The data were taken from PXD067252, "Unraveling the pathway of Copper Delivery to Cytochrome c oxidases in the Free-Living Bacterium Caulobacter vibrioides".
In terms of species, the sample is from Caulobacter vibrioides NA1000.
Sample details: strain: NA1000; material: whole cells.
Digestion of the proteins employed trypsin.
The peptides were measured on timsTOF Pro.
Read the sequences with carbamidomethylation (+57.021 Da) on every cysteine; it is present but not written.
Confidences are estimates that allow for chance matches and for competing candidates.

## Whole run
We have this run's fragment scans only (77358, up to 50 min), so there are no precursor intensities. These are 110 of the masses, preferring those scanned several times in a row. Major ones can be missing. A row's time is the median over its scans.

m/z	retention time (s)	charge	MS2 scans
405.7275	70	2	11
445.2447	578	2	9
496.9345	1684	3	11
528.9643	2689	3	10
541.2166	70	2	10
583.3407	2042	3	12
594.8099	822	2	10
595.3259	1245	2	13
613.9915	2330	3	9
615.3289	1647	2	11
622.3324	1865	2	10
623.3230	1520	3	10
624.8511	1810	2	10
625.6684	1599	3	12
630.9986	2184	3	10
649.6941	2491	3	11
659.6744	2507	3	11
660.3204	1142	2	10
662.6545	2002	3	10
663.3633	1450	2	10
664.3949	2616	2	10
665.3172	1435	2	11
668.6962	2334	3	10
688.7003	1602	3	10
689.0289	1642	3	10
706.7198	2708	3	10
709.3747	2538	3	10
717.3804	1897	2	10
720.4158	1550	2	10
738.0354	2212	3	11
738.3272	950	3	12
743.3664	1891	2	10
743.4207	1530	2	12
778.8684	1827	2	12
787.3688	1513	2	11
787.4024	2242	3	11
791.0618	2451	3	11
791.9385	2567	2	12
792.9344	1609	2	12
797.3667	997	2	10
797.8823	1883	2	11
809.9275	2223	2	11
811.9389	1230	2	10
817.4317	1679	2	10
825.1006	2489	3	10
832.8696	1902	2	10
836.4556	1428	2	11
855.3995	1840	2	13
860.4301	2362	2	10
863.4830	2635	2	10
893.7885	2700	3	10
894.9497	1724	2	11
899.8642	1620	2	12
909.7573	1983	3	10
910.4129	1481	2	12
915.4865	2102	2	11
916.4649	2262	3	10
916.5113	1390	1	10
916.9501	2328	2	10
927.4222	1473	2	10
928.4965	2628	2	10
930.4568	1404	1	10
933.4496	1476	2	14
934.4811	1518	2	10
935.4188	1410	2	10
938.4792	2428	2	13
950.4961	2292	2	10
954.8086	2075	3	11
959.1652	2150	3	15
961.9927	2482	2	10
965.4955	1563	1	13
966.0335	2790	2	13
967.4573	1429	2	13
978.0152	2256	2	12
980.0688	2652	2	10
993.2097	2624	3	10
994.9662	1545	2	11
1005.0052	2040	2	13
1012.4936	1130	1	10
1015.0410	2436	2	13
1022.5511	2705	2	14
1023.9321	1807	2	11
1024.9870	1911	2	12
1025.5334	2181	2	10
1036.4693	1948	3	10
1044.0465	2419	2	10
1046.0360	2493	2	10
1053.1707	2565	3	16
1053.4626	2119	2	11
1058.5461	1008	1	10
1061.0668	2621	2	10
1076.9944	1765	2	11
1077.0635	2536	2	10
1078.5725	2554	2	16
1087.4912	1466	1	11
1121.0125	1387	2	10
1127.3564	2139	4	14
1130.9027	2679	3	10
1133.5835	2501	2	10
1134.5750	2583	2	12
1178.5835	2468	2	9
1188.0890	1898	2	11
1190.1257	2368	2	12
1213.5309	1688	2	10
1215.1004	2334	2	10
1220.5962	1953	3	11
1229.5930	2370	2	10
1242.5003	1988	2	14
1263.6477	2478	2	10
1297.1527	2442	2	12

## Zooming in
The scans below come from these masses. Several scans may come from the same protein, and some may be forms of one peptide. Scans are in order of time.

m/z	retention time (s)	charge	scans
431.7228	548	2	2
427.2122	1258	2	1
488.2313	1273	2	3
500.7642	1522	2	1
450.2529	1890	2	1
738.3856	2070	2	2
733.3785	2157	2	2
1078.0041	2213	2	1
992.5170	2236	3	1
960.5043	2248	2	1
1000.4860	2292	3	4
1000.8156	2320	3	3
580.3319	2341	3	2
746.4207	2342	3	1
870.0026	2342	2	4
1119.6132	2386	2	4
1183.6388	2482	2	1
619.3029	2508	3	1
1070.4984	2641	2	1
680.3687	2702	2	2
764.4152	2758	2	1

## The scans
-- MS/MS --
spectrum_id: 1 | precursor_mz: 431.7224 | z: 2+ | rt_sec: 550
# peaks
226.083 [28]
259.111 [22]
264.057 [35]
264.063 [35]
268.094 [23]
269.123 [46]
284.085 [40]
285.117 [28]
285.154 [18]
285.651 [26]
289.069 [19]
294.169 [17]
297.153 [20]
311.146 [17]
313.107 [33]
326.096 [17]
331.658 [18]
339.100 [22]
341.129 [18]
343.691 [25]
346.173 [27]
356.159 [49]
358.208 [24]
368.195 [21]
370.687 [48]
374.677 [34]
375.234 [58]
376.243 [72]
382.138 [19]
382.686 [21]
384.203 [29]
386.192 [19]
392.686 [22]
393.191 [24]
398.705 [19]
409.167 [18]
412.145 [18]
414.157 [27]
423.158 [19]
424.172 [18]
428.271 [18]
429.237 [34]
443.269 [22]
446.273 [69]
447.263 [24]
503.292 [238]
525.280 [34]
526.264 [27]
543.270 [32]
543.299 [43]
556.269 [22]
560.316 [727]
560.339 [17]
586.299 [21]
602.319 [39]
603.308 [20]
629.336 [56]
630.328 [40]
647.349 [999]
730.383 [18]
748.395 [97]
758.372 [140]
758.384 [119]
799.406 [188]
What each peak is: 375.234 y3, 446.273 y4, 503.292 y5, 560.316 y6, 647.349 y7, 748.395 y8, 358.208 y3-17, 629.336 y7-18, 630.328 y7-17, 730.383 y8-18, 285.117 b3-18
Peptide: NTSGGATVR (confidence 99%)

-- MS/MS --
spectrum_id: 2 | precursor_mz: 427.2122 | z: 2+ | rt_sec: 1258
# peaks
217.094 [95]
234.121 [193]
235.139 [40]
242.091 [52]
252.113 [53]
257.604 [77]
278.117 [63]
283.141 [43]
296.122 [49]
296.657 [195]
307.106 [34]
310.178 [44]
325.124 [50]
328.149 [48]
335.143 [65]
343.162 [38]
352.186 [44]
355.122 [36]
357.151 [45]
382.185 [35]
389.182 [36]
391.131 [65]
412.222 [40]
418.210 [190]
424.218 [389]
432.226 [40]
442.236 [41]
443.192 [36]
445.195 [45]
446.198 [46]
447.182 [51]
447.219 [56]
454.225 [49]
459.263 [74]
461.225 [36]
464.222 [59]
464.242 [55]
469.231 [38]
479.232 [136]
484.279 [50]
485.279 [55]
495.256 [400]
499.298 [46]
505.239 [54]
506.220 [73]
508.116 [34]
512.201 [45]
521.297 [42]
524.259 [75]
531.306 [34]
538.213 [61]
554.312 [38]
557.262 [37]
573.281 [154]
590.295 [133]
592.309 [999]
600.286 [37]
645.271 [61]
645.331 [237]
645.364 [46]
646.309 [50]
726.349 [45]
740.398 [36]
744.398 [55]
What each peak is: 310.178 y2, 424.218 y3, 495.256 y4, 592.309 y5, 296.657 y5^2, 234.121 a2, 418.210 prec-18^2, 283.141 int PAN
Peptide: NFPANYK (confidence 90%)

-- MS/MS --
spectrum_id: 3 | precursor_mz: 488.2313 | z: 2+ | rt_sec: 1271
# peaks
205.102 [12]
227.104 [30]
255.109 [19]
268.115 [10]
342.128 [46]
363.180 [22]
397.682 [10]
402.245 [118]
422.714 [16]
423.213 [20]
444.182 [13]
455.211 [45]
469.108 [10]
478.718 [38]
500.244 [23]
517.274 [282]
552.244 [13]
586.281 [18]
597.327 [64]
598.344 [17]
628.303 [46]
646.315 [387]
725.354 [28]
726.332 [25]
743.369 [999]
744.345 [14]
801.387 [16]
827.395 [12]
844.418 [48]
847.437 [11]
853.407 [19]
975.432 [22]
What each peak is: 402.245 y3, 517.274 y4, 646.315 y5, 743.369 y6, 844.418 y7, 422.714 y7^2, 500.244 y4-17, 628.303 y5-18, 725.354 y6-18, 363.180 y6-18^2, 827.395 y7-17, 205.102 a2, 227.104 int PE, 342.128 int PED, 455.211 int PEDL
Peptide: MTPEDLNR (confidence 99%)

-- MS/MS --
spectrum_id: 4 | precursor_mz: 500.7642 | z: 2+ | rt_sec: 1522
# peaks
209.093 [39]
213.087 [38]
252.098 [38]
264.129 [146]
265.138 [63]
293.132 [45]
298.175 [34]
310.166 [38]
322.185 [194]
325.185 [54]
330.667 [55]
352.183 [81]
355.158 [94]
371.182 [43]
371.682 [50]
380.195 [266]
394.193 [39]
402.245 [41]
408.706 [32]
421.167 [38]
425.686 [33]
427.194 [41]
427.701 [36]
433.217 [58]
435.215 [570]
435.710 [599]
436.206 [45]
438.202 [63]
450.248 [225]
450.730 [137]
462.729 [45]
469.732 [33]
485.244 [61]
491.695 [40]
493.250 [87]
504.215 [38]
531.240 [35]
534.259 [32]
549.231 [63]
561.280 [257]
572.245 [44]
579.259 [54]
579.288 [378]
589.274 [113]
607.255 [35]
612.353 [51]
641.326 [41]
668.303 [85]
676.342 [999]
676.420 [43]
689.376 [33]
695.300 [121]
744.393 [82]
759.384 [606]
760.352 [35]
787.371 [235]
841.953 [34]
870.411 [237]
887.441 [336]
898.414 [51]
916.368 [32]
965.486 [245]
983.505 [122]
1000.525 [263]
What each peak is: 322.185 y2, 450.248 y3, 579.288 y4, 676.342 y5, 759.384 y6, 380.195 y6^2, 887.441 y7, 325.185 b3, 433.217 y3-17, 561.280 y4-18, 371.182 y6-18^2, 371.682 y6-17^2, 870.411 y7-17, 435.215 y7-18^2, 435.710 y7-17^2, 534.259 b5-17, 1000.525 prec, 438.202 int QT(-h2o)PE
Peptide: LQT(-h2o)PEQFR (confidence 90%)

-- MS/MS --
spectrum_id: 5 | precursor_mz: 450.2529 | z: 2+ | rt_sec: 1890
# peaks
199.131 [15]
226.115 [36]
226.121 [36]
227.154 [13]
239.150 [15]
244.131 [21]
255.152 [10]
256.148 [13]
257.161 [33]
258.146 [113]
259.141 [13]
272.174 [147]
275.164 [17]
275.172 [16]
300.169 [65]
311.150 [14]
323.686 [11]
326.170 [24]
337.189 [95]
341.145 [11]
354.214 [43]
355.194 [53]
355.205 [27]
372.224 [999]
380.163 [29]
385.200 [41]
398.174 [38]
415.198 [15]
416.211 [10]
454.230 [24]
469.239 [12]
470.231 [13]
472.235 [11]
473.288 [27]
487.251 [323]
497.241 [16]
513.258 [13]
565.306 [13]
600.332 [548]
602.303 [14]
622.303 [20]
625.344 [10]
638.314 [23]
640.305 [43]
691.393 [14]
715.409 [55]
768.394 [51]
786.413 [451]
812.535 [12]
What each peak is: 275.172 y2, 372.224 y3, 487.251 y4, 244.131 y4^2, 600.332 y5, 786.413 y6, 300.169 b2, 625.344 b5, 257.161 y2-18, 258.146 y2-17, 354.214 y3-18, 355.194 y3-17, 469.239 y4-18, 470.231 y4-17, 768.394 y6-18, 385.200 y6-17^2, 272.174 a2, 226.121 int PQ, 326.170 int LDP, 341.145 int DPQ, 415.198 int WLD, 454.230 int LDPQ
Peptide: IWLDPQK (confidence 99%)

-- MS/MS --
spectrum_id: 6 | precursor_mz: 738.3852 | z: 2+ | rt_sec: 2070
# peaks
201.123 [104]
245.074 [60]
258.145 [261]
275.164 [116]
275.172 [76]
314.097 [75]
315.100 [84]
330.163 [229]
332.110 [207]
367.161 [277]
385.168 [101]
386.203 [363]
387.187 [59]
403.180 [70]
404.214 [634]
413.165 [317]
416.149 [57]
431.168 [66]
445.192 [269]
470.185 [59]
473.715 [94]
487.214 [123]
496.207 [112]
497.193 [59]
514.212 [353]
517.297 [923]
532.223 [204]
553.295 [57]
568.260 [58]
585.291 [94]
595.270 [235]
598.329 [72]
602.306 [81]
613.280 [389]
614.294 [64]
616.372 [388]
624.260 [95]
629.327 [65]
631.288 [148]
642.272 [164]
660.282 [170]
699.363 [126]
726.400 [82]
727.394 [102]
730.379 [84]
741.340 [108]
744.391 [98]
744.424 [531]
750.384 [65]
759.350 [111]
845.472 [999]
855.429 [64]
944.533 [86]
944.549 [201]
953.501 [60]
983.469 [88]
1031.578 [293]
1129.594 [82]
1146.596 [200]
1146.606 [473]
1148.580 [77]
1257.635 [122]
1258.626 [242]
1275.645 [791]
What each peak is: 275.172 y2, 404.214 y3, 517.297 y4, 616.372 y5, 744.424 y6, 845.472 y7, 944.549 y8, 1031.578 y9, 1146.596 y10, 1275.645 y11, 201.123 b2, 330.163 b3, 445.192 b4, 532.223 b5, 631.288 b6, 258.145 y2-17, 386.203 y3-18, 387.187 y3-17, 727.394 y6-17, 1257.635 y11-18, 1258.626 y11-17, 629.327 y11-18^2, 514.212 b5-18, 613.280 b6-18, 245.074 int ED, 314.097 int EDS-18, 332.110 int EDS, 403.180 int DSVT
Peptide: TVEDSVTQVIEQK (confidence 99%)

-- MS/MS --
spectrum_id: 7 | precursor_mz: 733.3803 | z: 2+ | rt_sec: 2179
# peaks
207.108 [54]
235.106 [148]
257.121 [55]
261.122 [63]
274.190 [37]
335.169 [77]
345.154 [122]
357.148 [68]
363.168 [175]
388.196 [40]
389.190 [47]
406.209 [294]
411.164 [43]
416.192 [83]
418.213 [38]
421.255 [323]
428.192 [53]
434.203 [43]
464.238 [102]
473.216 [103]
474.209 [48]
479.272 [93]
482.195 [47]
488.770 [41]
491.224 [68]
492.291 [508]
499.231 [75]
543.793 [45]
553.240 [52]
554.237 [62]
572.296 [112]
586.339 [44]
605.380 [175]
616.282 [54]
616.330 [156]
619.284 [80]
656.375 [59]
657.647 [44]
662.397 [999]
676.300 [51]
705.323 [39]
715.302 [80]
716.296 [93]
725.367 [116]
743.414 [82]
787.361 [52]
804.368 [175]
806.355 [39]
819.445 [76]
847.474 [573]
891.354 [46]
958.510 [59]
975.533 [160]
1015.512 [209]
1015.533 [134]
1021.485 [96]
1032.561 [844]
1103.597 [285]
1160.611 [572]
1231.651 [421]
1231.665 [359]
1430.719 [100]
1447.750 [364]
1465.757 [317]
What each peak is: 274.190 y2, 421.255 y3, 492.291 y4, 605.380 y5, 662.397 y6, 847.474 y8, 975.533 y9, 1032.561 y10, 1103.597 y11, 1160.611 y12, 1231.651 y13, 616.330 y13^2, 235.106 b2, 363.168 b4, 434.203 b5, 491.224 b6, 619.284 b7, 804.368 b9, 958.510 y9-17, 1015.533 y10-17, 543.793 y11-17^2, 572.296 y12-17^2, 345.154 b4-18, 416.192 b5-18, 473.216 b6-18, 716.296 b8-17, 335.169 a4, 406.209 a5, 1465.757 prec
Peptide: SFAGAGQNAGLAFVR (confidence 99%)

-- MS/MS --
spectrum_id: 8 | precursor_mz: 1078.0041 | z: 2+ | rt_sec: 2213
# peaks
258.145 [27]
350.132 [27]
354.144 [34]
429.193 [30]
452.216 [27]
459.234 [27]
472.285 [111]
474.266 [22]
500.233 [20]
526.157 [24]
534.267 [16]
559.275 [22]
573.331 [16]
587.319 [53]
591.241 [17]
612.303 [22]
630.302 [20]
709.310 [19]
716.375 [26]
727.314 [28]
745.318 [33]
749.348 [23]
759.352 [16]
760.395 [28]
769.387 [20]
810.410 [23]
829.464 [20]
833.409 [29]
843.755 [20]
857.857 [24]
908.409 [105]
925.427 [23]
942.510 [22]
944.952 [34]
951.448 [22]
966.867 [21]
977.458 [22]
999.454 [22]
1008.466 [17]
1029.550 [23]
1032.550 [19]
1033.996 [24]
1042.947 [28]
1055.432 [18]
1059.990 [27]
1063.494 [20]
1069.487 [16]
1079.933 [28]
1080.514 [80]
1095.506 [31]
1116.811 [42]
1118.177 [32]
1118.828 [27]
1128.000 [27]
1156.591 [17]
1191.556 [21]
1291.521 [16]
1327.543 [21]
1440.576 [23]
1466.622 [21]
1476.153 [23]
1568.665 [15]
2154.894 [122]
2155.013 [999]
What each peak is: 472.285 y4, 587.319 y5, 942.510 y8, 1029.550 y9, 559.275 b6, 630.302 b7, 908.409 b9, 1055.432 b10, 1327.543 b13, 1568.665 b15, 612.303 b7-18, 727.314 b8-18, 1069.487 prec-17^2
Peptide: TTGADLADYM(ox)ASNLQDPLSR (confidence 90%)

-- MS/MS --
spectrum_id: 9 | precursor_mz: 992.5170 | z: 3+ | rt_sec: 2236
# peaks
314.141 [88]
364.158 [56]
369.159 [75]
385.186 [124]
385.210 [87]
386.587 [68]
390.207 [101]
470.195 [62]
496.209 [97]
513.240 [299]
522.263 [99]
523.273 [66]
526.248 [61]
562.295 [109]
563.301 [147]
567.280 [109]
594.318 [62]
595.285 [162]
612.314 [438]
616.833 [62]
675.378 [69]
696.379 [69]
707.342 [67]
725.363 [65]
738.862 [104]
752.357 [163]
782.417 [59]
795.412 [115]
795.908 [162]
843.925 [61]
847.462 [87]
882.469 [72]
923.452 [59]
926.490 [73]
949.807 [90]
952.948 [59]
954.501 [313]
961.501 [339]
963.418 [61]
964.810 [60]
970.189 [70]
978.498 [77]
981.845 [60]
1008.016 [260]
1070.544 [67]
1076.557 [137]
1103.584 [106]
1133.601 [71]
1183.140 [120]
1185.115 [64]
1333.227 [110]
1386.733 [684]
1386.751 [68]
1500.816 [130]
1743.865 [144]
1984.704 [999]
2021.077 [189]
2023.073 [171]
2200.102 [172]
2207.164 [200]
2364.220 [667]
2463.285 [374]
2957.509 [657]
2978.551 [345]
What each peak is: 390.207 y3, 562.295 y5, 675.378 y6, 847.462 y8, 961.501 y9, 616.833 y12^2, 1386.733 y14, 954.501 y20^2, 2021.077 y21, 1103.584 y23^2, 2364.220 y25, 2463.285 y26, 314.141 b3, 385.186 b4, 513.240 b5, 612.314 b6, 1743.865 b19, 2200.102 b24, 496.209 b5-17, 595.285 b6-17, 752.357 b8-18
Peptide: AQNAQVSAGQIGGT(-h2o)PNLPGTGLNATITAQSR (confidence 80%) or none of these (confidence 20%)

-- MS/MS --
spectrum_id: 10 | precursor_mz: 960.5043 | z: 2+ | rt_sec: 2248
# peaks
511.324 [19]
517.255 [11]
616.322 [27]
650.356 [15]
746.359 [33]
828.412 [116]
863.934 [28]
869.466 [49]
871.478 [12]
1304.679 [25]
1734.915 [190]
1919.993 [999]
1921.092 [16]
What each peak is: 1304.679 y14, 1734.915 y18, 517.255 b5, 616.322 b6, 871.478 b9, 746.359 y7-17, 1919.993 prec
Peptide: ANPPHVGVVGATGLVGGMMR (confidence 60%) or none of these (confidence 40%)

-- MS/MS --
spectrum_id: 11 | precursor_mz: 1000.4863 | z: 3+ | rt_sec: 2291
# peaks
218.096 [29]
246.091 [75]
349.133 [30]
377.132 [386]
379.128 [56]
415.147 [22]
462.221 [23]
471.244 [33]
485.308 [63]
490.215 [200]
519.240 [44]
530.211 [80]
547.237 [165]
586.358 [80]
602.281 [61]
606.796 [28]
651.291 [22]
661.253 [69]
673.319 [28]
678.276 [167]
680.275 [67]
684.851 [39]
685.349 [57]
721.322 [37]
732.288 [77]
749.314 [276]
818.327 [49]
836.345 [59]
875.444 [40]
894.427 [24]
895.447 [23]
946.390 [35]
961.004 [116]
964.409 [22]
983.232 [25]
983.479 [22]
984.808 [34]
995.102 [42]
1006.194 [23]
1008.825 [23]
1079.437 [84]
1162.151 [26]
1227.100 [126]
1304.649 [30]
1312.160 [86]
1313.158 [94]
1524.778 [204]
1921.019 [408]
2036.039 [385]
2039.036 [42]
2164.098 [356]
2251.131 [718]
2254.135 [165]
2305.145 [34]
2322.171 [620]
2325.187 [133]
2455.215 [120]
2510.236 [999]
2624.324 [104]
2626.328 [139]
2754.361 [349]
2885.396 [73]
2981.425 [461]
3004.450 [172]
What each peak is: 485.308 y4, 586.358 y5, 606.796 y11^2, 684.851 y12^2, 1524.778 y14, 1921.019 y18, 961.004 y18^2, 2036.039 y19, 2164.098 y20, 2251.131 y21, 2322.171 y22, 1227.100 y23^2, 2510.236 y24, 1312.160 y25^2, 2754.361 y26, 2885.396 y27, 246.091 b2, 377.132 b3, 490.215 b4, 547.237 b5, 678.276 b6, 749.314 b7, 836.345 b8, 964.409 b9, 1079.437 b10, 894.427 b17^2, 983.479 y9-18, 2305.145 y22-17, 530.211 b5-17, 661.253 b6-17, 732.288 b7-17, 946.390 b9-18, 218.096 a2, 349.133 a3, 462.221 a4, 519.240 a5, 721.322 a7, 685.349 y12^2+i
Peptide: NMMLGMASQDPSLVGVRPNGQDDTPQLK (confidence 99%)

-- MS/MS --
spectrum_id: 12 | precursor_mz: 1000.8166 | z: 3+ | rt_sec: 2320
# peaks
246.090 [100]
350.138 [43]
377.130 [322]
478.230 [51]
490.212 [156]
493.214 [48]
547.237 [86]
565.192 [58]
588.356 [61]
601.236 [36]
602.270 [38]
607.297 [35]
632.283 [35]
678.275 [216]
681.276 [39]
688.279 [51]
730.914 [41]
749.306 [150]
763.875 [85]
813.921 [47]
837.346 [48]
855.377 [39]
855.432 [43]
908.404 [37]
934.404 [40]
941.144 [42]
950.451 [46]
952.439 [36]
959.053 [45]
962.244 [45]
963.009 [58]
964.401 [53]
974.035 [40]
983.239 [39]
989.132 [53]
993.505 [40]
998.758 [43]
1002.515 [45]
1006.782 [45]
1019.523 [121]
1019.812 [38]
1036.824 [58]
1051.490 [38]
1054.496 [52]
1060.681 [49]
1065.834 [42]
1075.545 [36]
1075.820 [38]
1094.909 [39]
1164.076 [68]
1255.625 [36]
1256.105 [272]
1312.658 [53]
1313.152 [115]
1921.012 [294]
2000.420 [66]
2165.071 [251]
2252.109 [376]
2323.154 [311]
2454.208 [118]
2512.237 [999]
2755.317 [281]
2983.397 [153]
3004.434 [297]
What each peak is: 607.297 y11^2, 2165.071 y20, 2252.109 y21, 2323.154 y22, 2454.208 y23, 1256.105 y24^2, 1312.658 y25^2, 2755.317 y26, 246.090 b2, 377.130 b3, 490.212 b4, 547.237 b5, 678.275 b6, 749.306 b7, 964.401 b9, 1313.152 y25^2+i
Peptide: NMMLGMASQDPSLVGVRPN(deam)GQDDTPQLK (confidence 35%) or NMMLGMASQ(deam)DPSLVGVRPNGQDDTPQLK (confidence 10%) or NMMLGMASQDPSLVGVRPNGQ(deam)DDTPQLK (confidence 5%) or none of these (confidence 50%)

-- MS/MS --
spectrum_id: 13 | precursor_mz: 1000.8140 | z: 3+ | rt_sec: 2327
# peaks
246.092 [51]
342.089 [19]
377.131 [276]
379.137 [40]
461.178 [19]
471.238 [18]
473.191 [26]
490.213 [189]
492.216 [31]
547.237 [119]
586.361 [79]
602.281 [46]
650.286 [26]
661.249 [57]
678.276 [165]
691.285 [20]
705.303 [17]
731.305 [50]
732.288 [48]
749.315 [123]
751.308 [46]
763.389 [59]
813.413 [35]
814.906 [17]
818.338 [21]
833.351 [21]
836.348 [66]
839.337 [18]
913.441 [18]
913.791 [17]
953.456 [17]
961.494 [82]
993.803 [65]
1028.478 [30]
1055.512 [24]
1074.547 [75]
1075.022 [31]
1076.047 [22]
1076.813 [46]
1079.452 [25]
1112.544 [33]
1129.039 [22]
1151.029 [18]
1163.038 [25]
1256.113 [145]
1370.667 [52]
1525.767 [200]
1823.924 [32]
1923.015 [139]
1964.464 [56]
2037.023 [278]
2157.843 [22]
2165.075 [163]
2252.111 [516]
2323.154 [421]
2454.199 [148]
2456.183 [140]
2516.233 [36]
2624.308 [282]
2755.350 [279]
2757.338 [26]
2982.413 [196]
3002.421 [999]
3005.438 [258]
Relative to scan 11, the neutral mass is about 0.98 Da heavier. Shared peaks include scan 11's b3, b4, b5, b6, b7, b8, b10 and y5. Shifted by that mass, divided by the ion's charge: that scan's y14 to 1525.767, y18^2 to 961.494, y19 to 2037.023, y20 to 2165.075, y21 to 2252.111.
What each peak is: 586.361 y5, 1525.767 y14, 763.389 y14^2, 961.494 y18^2, 2037.023 y19, 2165.075 y20, 2252.111 y21, 2323.154 y22, 2454.199 y23, 1256.113 y24^2, 2624.308 y25, 2755.350 y26, 246.092 b2, 377.131 b3, 490.213 b4, 547.237 b5, 678.276 b6, 749.315 b7, 836.348 b8, 1079.452 b10, 1074.547 y20-17^2, 473.191 b4-17, 661.249 b6-17, 731.305 b7-18, 732.288 b7-17, 818.338 b8-18, 650.286 a6
Peptide: NMMLGMASQDPSLVGVRPN(deam)GQDDTPQLK (confidence 65%) or NMMLGMASQDPSLVGVRPNGQ(deam)DDTPQLK (confidence 20%) or none of these (confidence 15%)

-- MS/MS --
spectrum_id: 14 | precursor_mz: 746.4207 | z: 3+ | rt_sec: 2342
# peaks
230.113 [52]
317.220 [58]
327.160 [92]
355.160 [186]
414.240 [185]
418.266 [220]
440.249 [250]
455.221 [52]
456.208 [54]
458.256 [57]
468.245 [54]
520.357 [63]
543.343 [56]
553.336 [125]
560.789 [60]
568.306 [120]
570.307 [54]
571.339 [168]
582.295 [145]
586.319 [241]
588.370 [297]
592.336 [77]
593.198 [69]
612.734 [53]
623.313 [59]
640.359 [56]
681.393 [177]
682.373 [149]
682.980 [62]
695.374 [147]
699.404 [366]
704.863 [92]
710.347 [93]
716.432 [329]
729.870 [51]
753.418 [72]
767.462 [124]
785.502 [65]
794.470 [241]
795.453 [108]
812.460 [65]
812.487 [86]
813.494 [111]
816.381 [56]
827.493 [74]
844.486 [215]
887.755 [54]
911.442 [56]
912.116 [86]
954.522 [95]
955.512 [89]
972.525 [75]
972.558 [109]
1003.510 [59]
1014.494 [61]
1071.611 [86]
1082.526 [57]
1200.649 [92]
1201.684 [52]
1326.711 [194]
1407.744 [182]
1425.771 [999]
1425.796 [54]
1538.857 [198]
What each peak is: 317.220 y3, 418.266 y4, 588.370 y6, 716.432 y7, 844.486 y8, 972.558 y9, 1071.611 y10, 1200.649 y11, 1425.771 y13, 1538.857 y14, 414.240 b4, 586.319 b6, 699.404 b7, 812.487 b8, 571.339 y6-17, 955.512 y9-17, 1407.744 y13-18, 568.306 b6-18, 681.393 b7-18, 682.373 b7-17, 794.470 b8-18, 795.453 b8-17, 230.113 int QT, 355.160 int PQE, 468.245 int LPQE, 710.347 int PQEVQQ
Peptide: LQTATALLPQEVQQQGLTVAK (confidence 99%)

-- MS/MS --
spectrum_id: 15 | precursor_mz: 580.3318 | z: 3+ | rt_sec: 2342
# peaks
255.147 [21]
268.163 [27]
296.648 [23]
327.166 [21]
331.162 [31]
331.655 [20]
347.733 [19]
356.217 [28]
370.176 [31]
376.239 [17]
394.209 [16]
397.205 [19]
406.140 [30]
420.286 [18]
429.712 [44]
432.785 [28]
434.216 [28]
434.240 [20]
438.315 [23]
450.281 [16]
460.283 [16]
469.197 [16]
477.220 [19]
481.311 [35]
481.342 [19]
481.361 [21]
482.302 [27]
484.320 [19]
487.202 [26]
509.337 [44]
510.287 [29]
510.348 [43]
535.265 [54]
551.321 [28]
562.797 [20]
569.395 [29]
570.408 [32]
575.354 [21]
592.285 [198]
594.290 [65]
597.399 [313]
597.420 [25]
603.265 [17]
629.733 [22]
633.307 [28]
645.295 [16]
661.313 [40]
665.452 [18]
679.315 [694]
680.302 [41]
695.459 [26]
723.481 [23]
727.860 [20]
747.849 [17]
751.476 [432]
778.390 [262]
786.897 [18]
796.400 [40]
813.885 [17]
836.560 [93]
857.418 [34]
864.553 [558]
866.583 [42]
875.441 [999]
What each peak is: 434.216 y3, 535.265 y4, 592.285 y5, 296.648 y5^2, 679.315 y6, 778.390 y7, 875.441 y8, 484.320 b4, 597.399 b5, 347.733 b6^2, 751.476 b7, 376.239 b7^2, 864.553 b8, 432.785 b8^2, 481.311 b9^2, 661.313 y6-18, 331.162 y6-18^2, 331.655 y6-17^2, 857.418 y8-18, 429.712 y8-17^2, 562.797 y11-18^2, 723.481 a7, 836.560 a8, 356.217 int ILE, 406.140 int SGTC, 551.321 int PGLPVS
Peptide: KILEIPGLPVSGTCVR (confidence 99%)

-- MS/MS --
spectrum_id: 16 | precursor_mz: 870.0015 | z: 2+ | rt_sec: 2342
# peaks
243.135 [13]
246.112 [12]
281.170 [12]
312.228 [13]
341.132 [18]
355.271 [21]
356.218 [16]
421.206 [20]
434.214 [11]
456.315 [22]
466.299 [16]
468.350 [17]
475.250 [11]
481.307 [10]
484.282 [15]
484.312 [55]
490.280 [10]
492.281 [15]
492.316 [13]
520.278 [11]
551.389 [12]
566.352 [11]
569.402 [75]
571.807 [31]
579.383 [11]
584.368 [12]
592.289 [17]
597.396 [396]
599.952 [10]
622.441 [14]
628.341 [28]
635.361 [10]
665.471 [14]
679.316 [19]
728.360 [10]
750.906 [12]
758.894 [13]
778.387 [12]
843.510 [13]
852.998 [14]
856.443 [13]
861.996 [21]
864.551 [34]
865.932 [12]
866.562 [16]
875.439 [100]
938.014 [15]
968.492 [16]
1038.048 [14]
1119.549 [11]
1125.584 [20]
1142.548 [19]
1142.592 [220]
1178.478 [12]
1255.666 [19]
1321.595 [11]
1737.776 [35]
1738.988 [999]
Same neutral mass as scan 15, in a different charge state and at about the same time. Recurring here: that scan's b5, b8, b9^2, y3, y5, y6, y7 and y8.
What each peak is: 434.214 y3, 592.289 y5, 679.316 y6, 778.387 y7, 875.439 y8, 1142.592 y11, 571.807 y11^2, 1255.666 y12, 628.341 y12^2, 355.271 b3, 484.312 b4, 597.396 b5, 864.551 b8, 481.307 b9^2, 1125.584 y11-17, 466.299 b4-18, 579.383 b5-18, 456.315 a4, 569.402 a5, 1738.988 prec, 356.218 int ILE
Peptide: KILEIPGLPVSGTCVR (confidence 99%)

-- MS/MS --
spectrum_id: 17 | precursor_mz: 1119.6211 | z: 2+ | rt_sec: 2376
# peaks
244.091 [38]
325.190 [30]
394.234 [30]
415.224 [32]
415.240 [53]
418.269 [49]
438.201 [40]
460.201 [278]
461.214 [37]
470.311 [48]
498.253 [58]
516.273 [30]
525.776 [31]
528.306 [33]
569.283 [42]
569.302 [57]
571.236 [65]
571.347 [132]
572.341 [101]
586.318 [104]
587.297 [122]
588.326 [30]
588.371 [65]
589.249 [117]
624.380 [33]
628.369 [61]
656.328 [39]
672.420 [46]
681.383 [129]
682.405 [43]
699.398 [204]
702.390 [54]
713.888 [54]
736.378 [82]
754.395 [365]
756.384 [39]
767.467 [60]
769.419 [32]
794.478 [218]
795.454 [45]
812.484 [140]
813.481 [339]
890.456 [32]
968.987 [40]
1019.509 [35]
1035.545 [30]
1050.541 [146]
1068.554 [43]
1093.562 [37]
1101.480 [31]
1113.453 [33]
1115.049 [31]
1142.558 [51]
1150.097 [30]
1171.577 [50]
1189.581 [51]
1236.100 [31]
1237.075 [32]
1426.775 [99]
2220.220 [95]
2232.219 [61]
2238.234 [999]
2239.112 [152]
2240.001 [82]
What each peak is: 418.269 y4, 588.371 y6, 1426.775 y13, 713.888 y13^2, 586.318 b6, 699.398 b7, 812.484 b8, 571.347 y6-17, 325.190 b3-18, 498.253 b5-17, 569.302 b6-17, 681.383 b7-18, 794.478 b8-18, 795.454 b8-17, 2238.234 prec
Peptide: LQTATALLPQEVQ(deam)QQGLTVAK (confidence 10%) or LQTATALLPQEVQQ(deam)QGLTVAK (confidence 10%) or LQTATALLPQEVQQQ(deam)GLTVAK (confidence 10%) or LQTATALLPQ(deam)EVQQQGLTVAK (confidence 5%) or none of these (confidence 65%)

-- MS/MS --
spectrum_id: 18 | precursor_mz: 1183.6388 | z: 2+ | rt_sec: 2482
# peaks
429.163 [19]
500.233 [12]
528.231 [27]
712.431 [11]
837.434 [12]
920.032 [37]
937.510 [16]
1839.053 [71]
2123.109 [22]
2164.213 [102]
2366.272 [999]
What each peak is: 712.431 y6, 1839.053 y17, 920.032 y17^2, 2164.213 y20, 429.163 b4, 528.231 b5, 837.434 b8, 2123.109 b20, 500.233 a5, 2366.272 prec
Peptide: SDPEVPLVVAEVNPHALQNIPK (confidence 90%)

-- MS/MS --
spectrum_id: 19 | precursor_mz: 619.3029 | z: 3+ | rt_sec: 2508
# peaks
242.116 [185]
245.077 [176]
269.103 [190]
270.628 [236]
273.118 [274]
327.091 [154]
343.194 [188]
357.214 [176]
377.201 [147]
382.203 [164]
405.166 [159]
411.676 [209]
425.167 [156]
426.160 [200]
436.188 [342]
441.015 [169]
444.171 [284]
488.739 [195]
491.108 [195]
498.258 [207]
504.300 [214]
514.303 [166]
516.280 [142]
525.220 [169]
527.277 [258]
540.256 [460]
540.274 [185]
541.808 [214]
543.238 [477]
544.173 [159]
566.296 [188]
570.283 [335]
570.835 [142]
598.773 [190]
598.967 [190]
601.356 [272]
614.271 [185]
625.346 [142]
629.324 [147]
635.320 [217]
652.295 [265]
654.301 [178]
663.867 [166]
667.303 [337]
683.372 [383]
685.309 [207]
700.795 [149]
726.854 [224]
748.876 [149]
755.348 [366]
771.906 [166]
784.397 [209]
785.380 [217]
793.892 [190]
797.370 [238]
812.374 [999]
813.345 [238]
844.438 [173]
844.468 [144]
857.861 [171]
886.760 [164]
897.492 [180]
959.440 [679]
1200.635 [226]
What each peak is: 377.201 y3, 540.256 y4, 755.348 y6, 812.374 y7, 959.440 y8, 543.238 b6, 784.397 b8, 525.220 b6-18, 273.118 int GSQ
Peptide: VDGVGDIQLFGSQYAMR (confidence 90%)

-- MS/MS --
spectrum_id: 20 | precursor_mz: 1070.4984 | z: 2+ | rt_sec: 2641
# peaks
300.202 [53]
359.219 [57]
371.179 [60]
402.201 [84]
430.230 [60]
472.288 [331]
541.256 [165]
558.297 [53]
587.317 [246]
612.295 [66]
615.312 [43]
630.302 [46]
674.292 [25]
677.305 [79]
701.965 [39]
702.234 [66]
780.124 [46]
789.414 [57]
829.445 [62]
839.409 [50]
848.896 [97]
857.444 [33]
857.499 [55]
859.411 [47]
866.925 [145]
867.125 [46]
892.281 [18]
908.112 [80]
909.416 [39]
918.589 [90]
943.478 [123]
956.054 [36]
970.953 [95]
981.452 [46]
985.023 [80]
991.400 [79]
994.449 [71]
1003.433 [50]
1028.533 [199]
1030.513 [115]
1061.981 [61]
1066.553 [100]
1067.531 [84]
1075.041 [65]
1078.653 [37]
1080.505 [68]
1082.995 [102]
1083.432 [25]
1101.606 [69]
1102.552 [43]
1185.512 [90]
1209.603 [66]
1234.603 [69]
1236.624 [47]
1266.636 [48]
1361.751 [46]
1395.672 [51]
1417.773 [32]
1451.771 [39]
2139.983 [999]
Against scan 8, this peptide measures about 15.01 Da lighter. The peaks in common include scan 8's b7, y4 and y5.
What each peak is: 472.288 y4, 587.317 y5, 829.445 y7, 943.478 y8, 1030.513 y9, 1395.672 y12, 630.302 b7, 839.409 y15-17^2, 541.256 b6-18, 612.295 b7-18, 1061.981 prec-17^2, 2139.983 prec
Peptide: TTGADLADYMASNLQ(deam)DPLSR (confidence 85%) or none of these (confidence 15%)

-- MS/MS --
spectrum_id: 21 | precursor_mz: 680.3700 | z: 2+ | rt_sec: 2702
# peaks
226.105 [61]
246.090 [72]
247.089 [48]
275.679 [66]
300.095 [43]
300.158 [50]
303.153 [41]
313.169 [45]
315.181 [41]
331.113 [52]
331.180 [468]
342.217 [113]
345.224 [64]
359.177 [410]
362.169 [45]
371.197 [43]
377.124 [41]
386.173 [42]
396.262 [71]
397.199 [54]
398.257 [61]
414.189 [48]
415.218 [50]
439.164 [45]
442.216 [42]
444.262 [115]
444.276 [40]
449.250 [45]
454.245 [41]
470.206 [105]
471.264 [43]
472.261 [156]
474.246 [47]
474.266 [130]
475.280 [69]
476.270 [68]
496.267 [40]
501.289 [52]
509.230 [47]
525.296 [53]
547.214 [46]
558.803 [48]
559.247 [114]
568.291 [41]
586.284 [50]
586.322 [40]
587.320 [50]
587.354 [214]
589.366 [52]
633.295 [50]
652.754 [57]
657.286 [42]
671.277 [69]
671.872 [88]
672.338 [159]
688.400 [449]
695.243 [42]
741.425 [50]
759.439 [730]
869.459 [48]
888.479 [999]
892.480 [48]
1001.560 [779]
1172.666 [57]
What each peak is: 345.224 y3, 474.266 y4, 587.354 y5, 688.400 y6, 759.439 y7, 888.479 y8, 1001.560 y9, 501.289 y9^2, 246.090 b3, 359.177 b4, 472.261 b5, 672.338 b7, 741.425 y7-18, 454.245 b5-18, 331.180 a4, 444.262 a5, 300.158 int EAV, 415.218 int IEAT
Peptide: GMGLIEATLEAVR (confidence 99%)

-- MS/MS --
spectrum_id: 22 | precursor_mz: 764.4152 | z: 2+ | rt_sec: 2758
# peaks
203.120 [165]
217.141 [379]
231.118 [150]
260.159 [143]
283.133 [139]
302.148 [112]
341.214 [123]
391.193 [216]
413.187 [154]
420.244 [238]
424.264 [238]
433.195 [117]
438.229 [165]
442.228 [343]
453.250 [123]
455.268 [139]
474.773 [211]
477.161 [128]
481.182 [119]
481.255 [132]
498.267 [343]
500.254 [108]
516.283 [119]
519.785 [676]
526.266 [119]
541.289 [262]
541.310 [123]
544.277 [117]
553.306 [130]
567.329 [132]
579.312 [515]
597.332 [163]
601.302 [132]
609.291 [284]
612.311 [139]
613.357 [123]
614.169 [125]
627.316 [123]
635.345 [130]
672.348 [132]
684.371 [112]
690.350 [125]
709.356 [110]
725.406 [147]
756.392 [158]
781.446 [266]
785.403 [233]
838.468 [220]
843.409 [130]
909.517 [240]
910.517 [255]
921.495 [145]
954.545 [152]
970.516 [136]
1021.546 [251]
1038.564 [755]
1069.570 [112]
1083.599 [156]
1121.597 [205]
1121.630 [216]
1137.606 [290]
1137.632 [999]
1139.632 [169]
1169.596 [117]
What each peak is: 260.159 y3, 391.193 y4, 690.350 y7, 498.267 b6, 597.332 b7, 725.406 b8, 838.468 b9, 909.517 b10, 1038.564 b11, 1137.632 b12, 601.302 y6-18, 672.348 y7-18, 1083.599 y11-18, 1021.546 b11-17, 442.228 int QIAE, 910.517 b10+i
Peptide: GAALNAVQIAEVMLGA (confidence 99%)

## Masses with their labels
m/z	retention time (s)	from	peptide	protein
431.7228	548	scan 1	NTSGGATVR	acrB2
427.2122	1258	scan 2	NFPANYK	acrB2
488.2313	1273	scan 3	MTPEDLNR	acrB2
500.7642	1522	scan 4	LQT(-h2o)PEQFR	acrB2
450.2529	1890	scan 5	IWLDPQK	acrB2
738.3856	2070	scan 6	TVEDSVTQVIEQK	acrB2
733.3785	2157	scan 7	SFAGAGQNAGLAFVR	acrB2
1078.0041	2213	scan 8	TTGADLADYM(ox)ASNLQDPLSR	acrB2
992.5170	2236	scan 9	AQNAQVSAGQIGGT(-h2o)PNLPGTGLNATITAQSR (uncertain)	acrB2, if the peptide is right
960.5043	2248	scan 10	ANPPHVGVVGATGLVGGMMR (uncertain)	asd, if the peptide is right
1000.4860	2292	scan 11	NMMLGMASQDPSLVGVRPNGQDDTPQLK	acrB2
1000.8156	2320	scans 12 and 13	NMMLGMASQDPSLVGVRPN(deam)GQDDTPQLK (site uncertain)	acrB2
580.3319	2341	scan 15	KILEIPGLPVSGTCVR	asd
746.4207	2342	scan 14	LQTATALLPQEVQQQGLTVAK	acrB2
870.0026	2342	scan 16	KILEIPGLPVSGTCVR	asd
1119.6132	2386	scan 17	LQTATALLPQEVQ(deam)QQGLTVAK (only a guess)	acrB2, if the peptide is right
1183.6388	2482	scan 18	SDPEVPLVVAEVNPHALQNIPK	asd
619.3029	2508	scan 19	VDGVGDIQLFGSQYAMR	acrB2
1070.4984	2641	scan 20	TTGADLADYMASNLQ(deam)DPLSR	acrB2
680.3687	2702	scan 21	GMGLIEATLEAVR	acrB2
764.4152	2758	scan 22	GAALNAVQIAEVMLGA	asd

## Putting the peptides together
- Scans 1, 2, 3, 4, 5, 6, 7, 8, 11, 13, 14, 19, 20 and 21: 12 peptides of Efflux pump membrane transporter (acrB2, A0A0H3C4R5). These scans cover residues 57-69, 112-132, 150-193, 241-248, 254-262, 317-323, 616-630, 700-727, 780-787 and 955-967 of its 1051 residues. Scans 9, 12 and 17 may belong here too.
- Scans 15, 16, 18 and 22: 3 peptides of Aspartate-semialdehyde dehydrogenase (asd, A0A0H3CDS9). These scans cover residues 108-129, 240-255 and 333-348 of its 348 residues. Scan 10 may belong here too.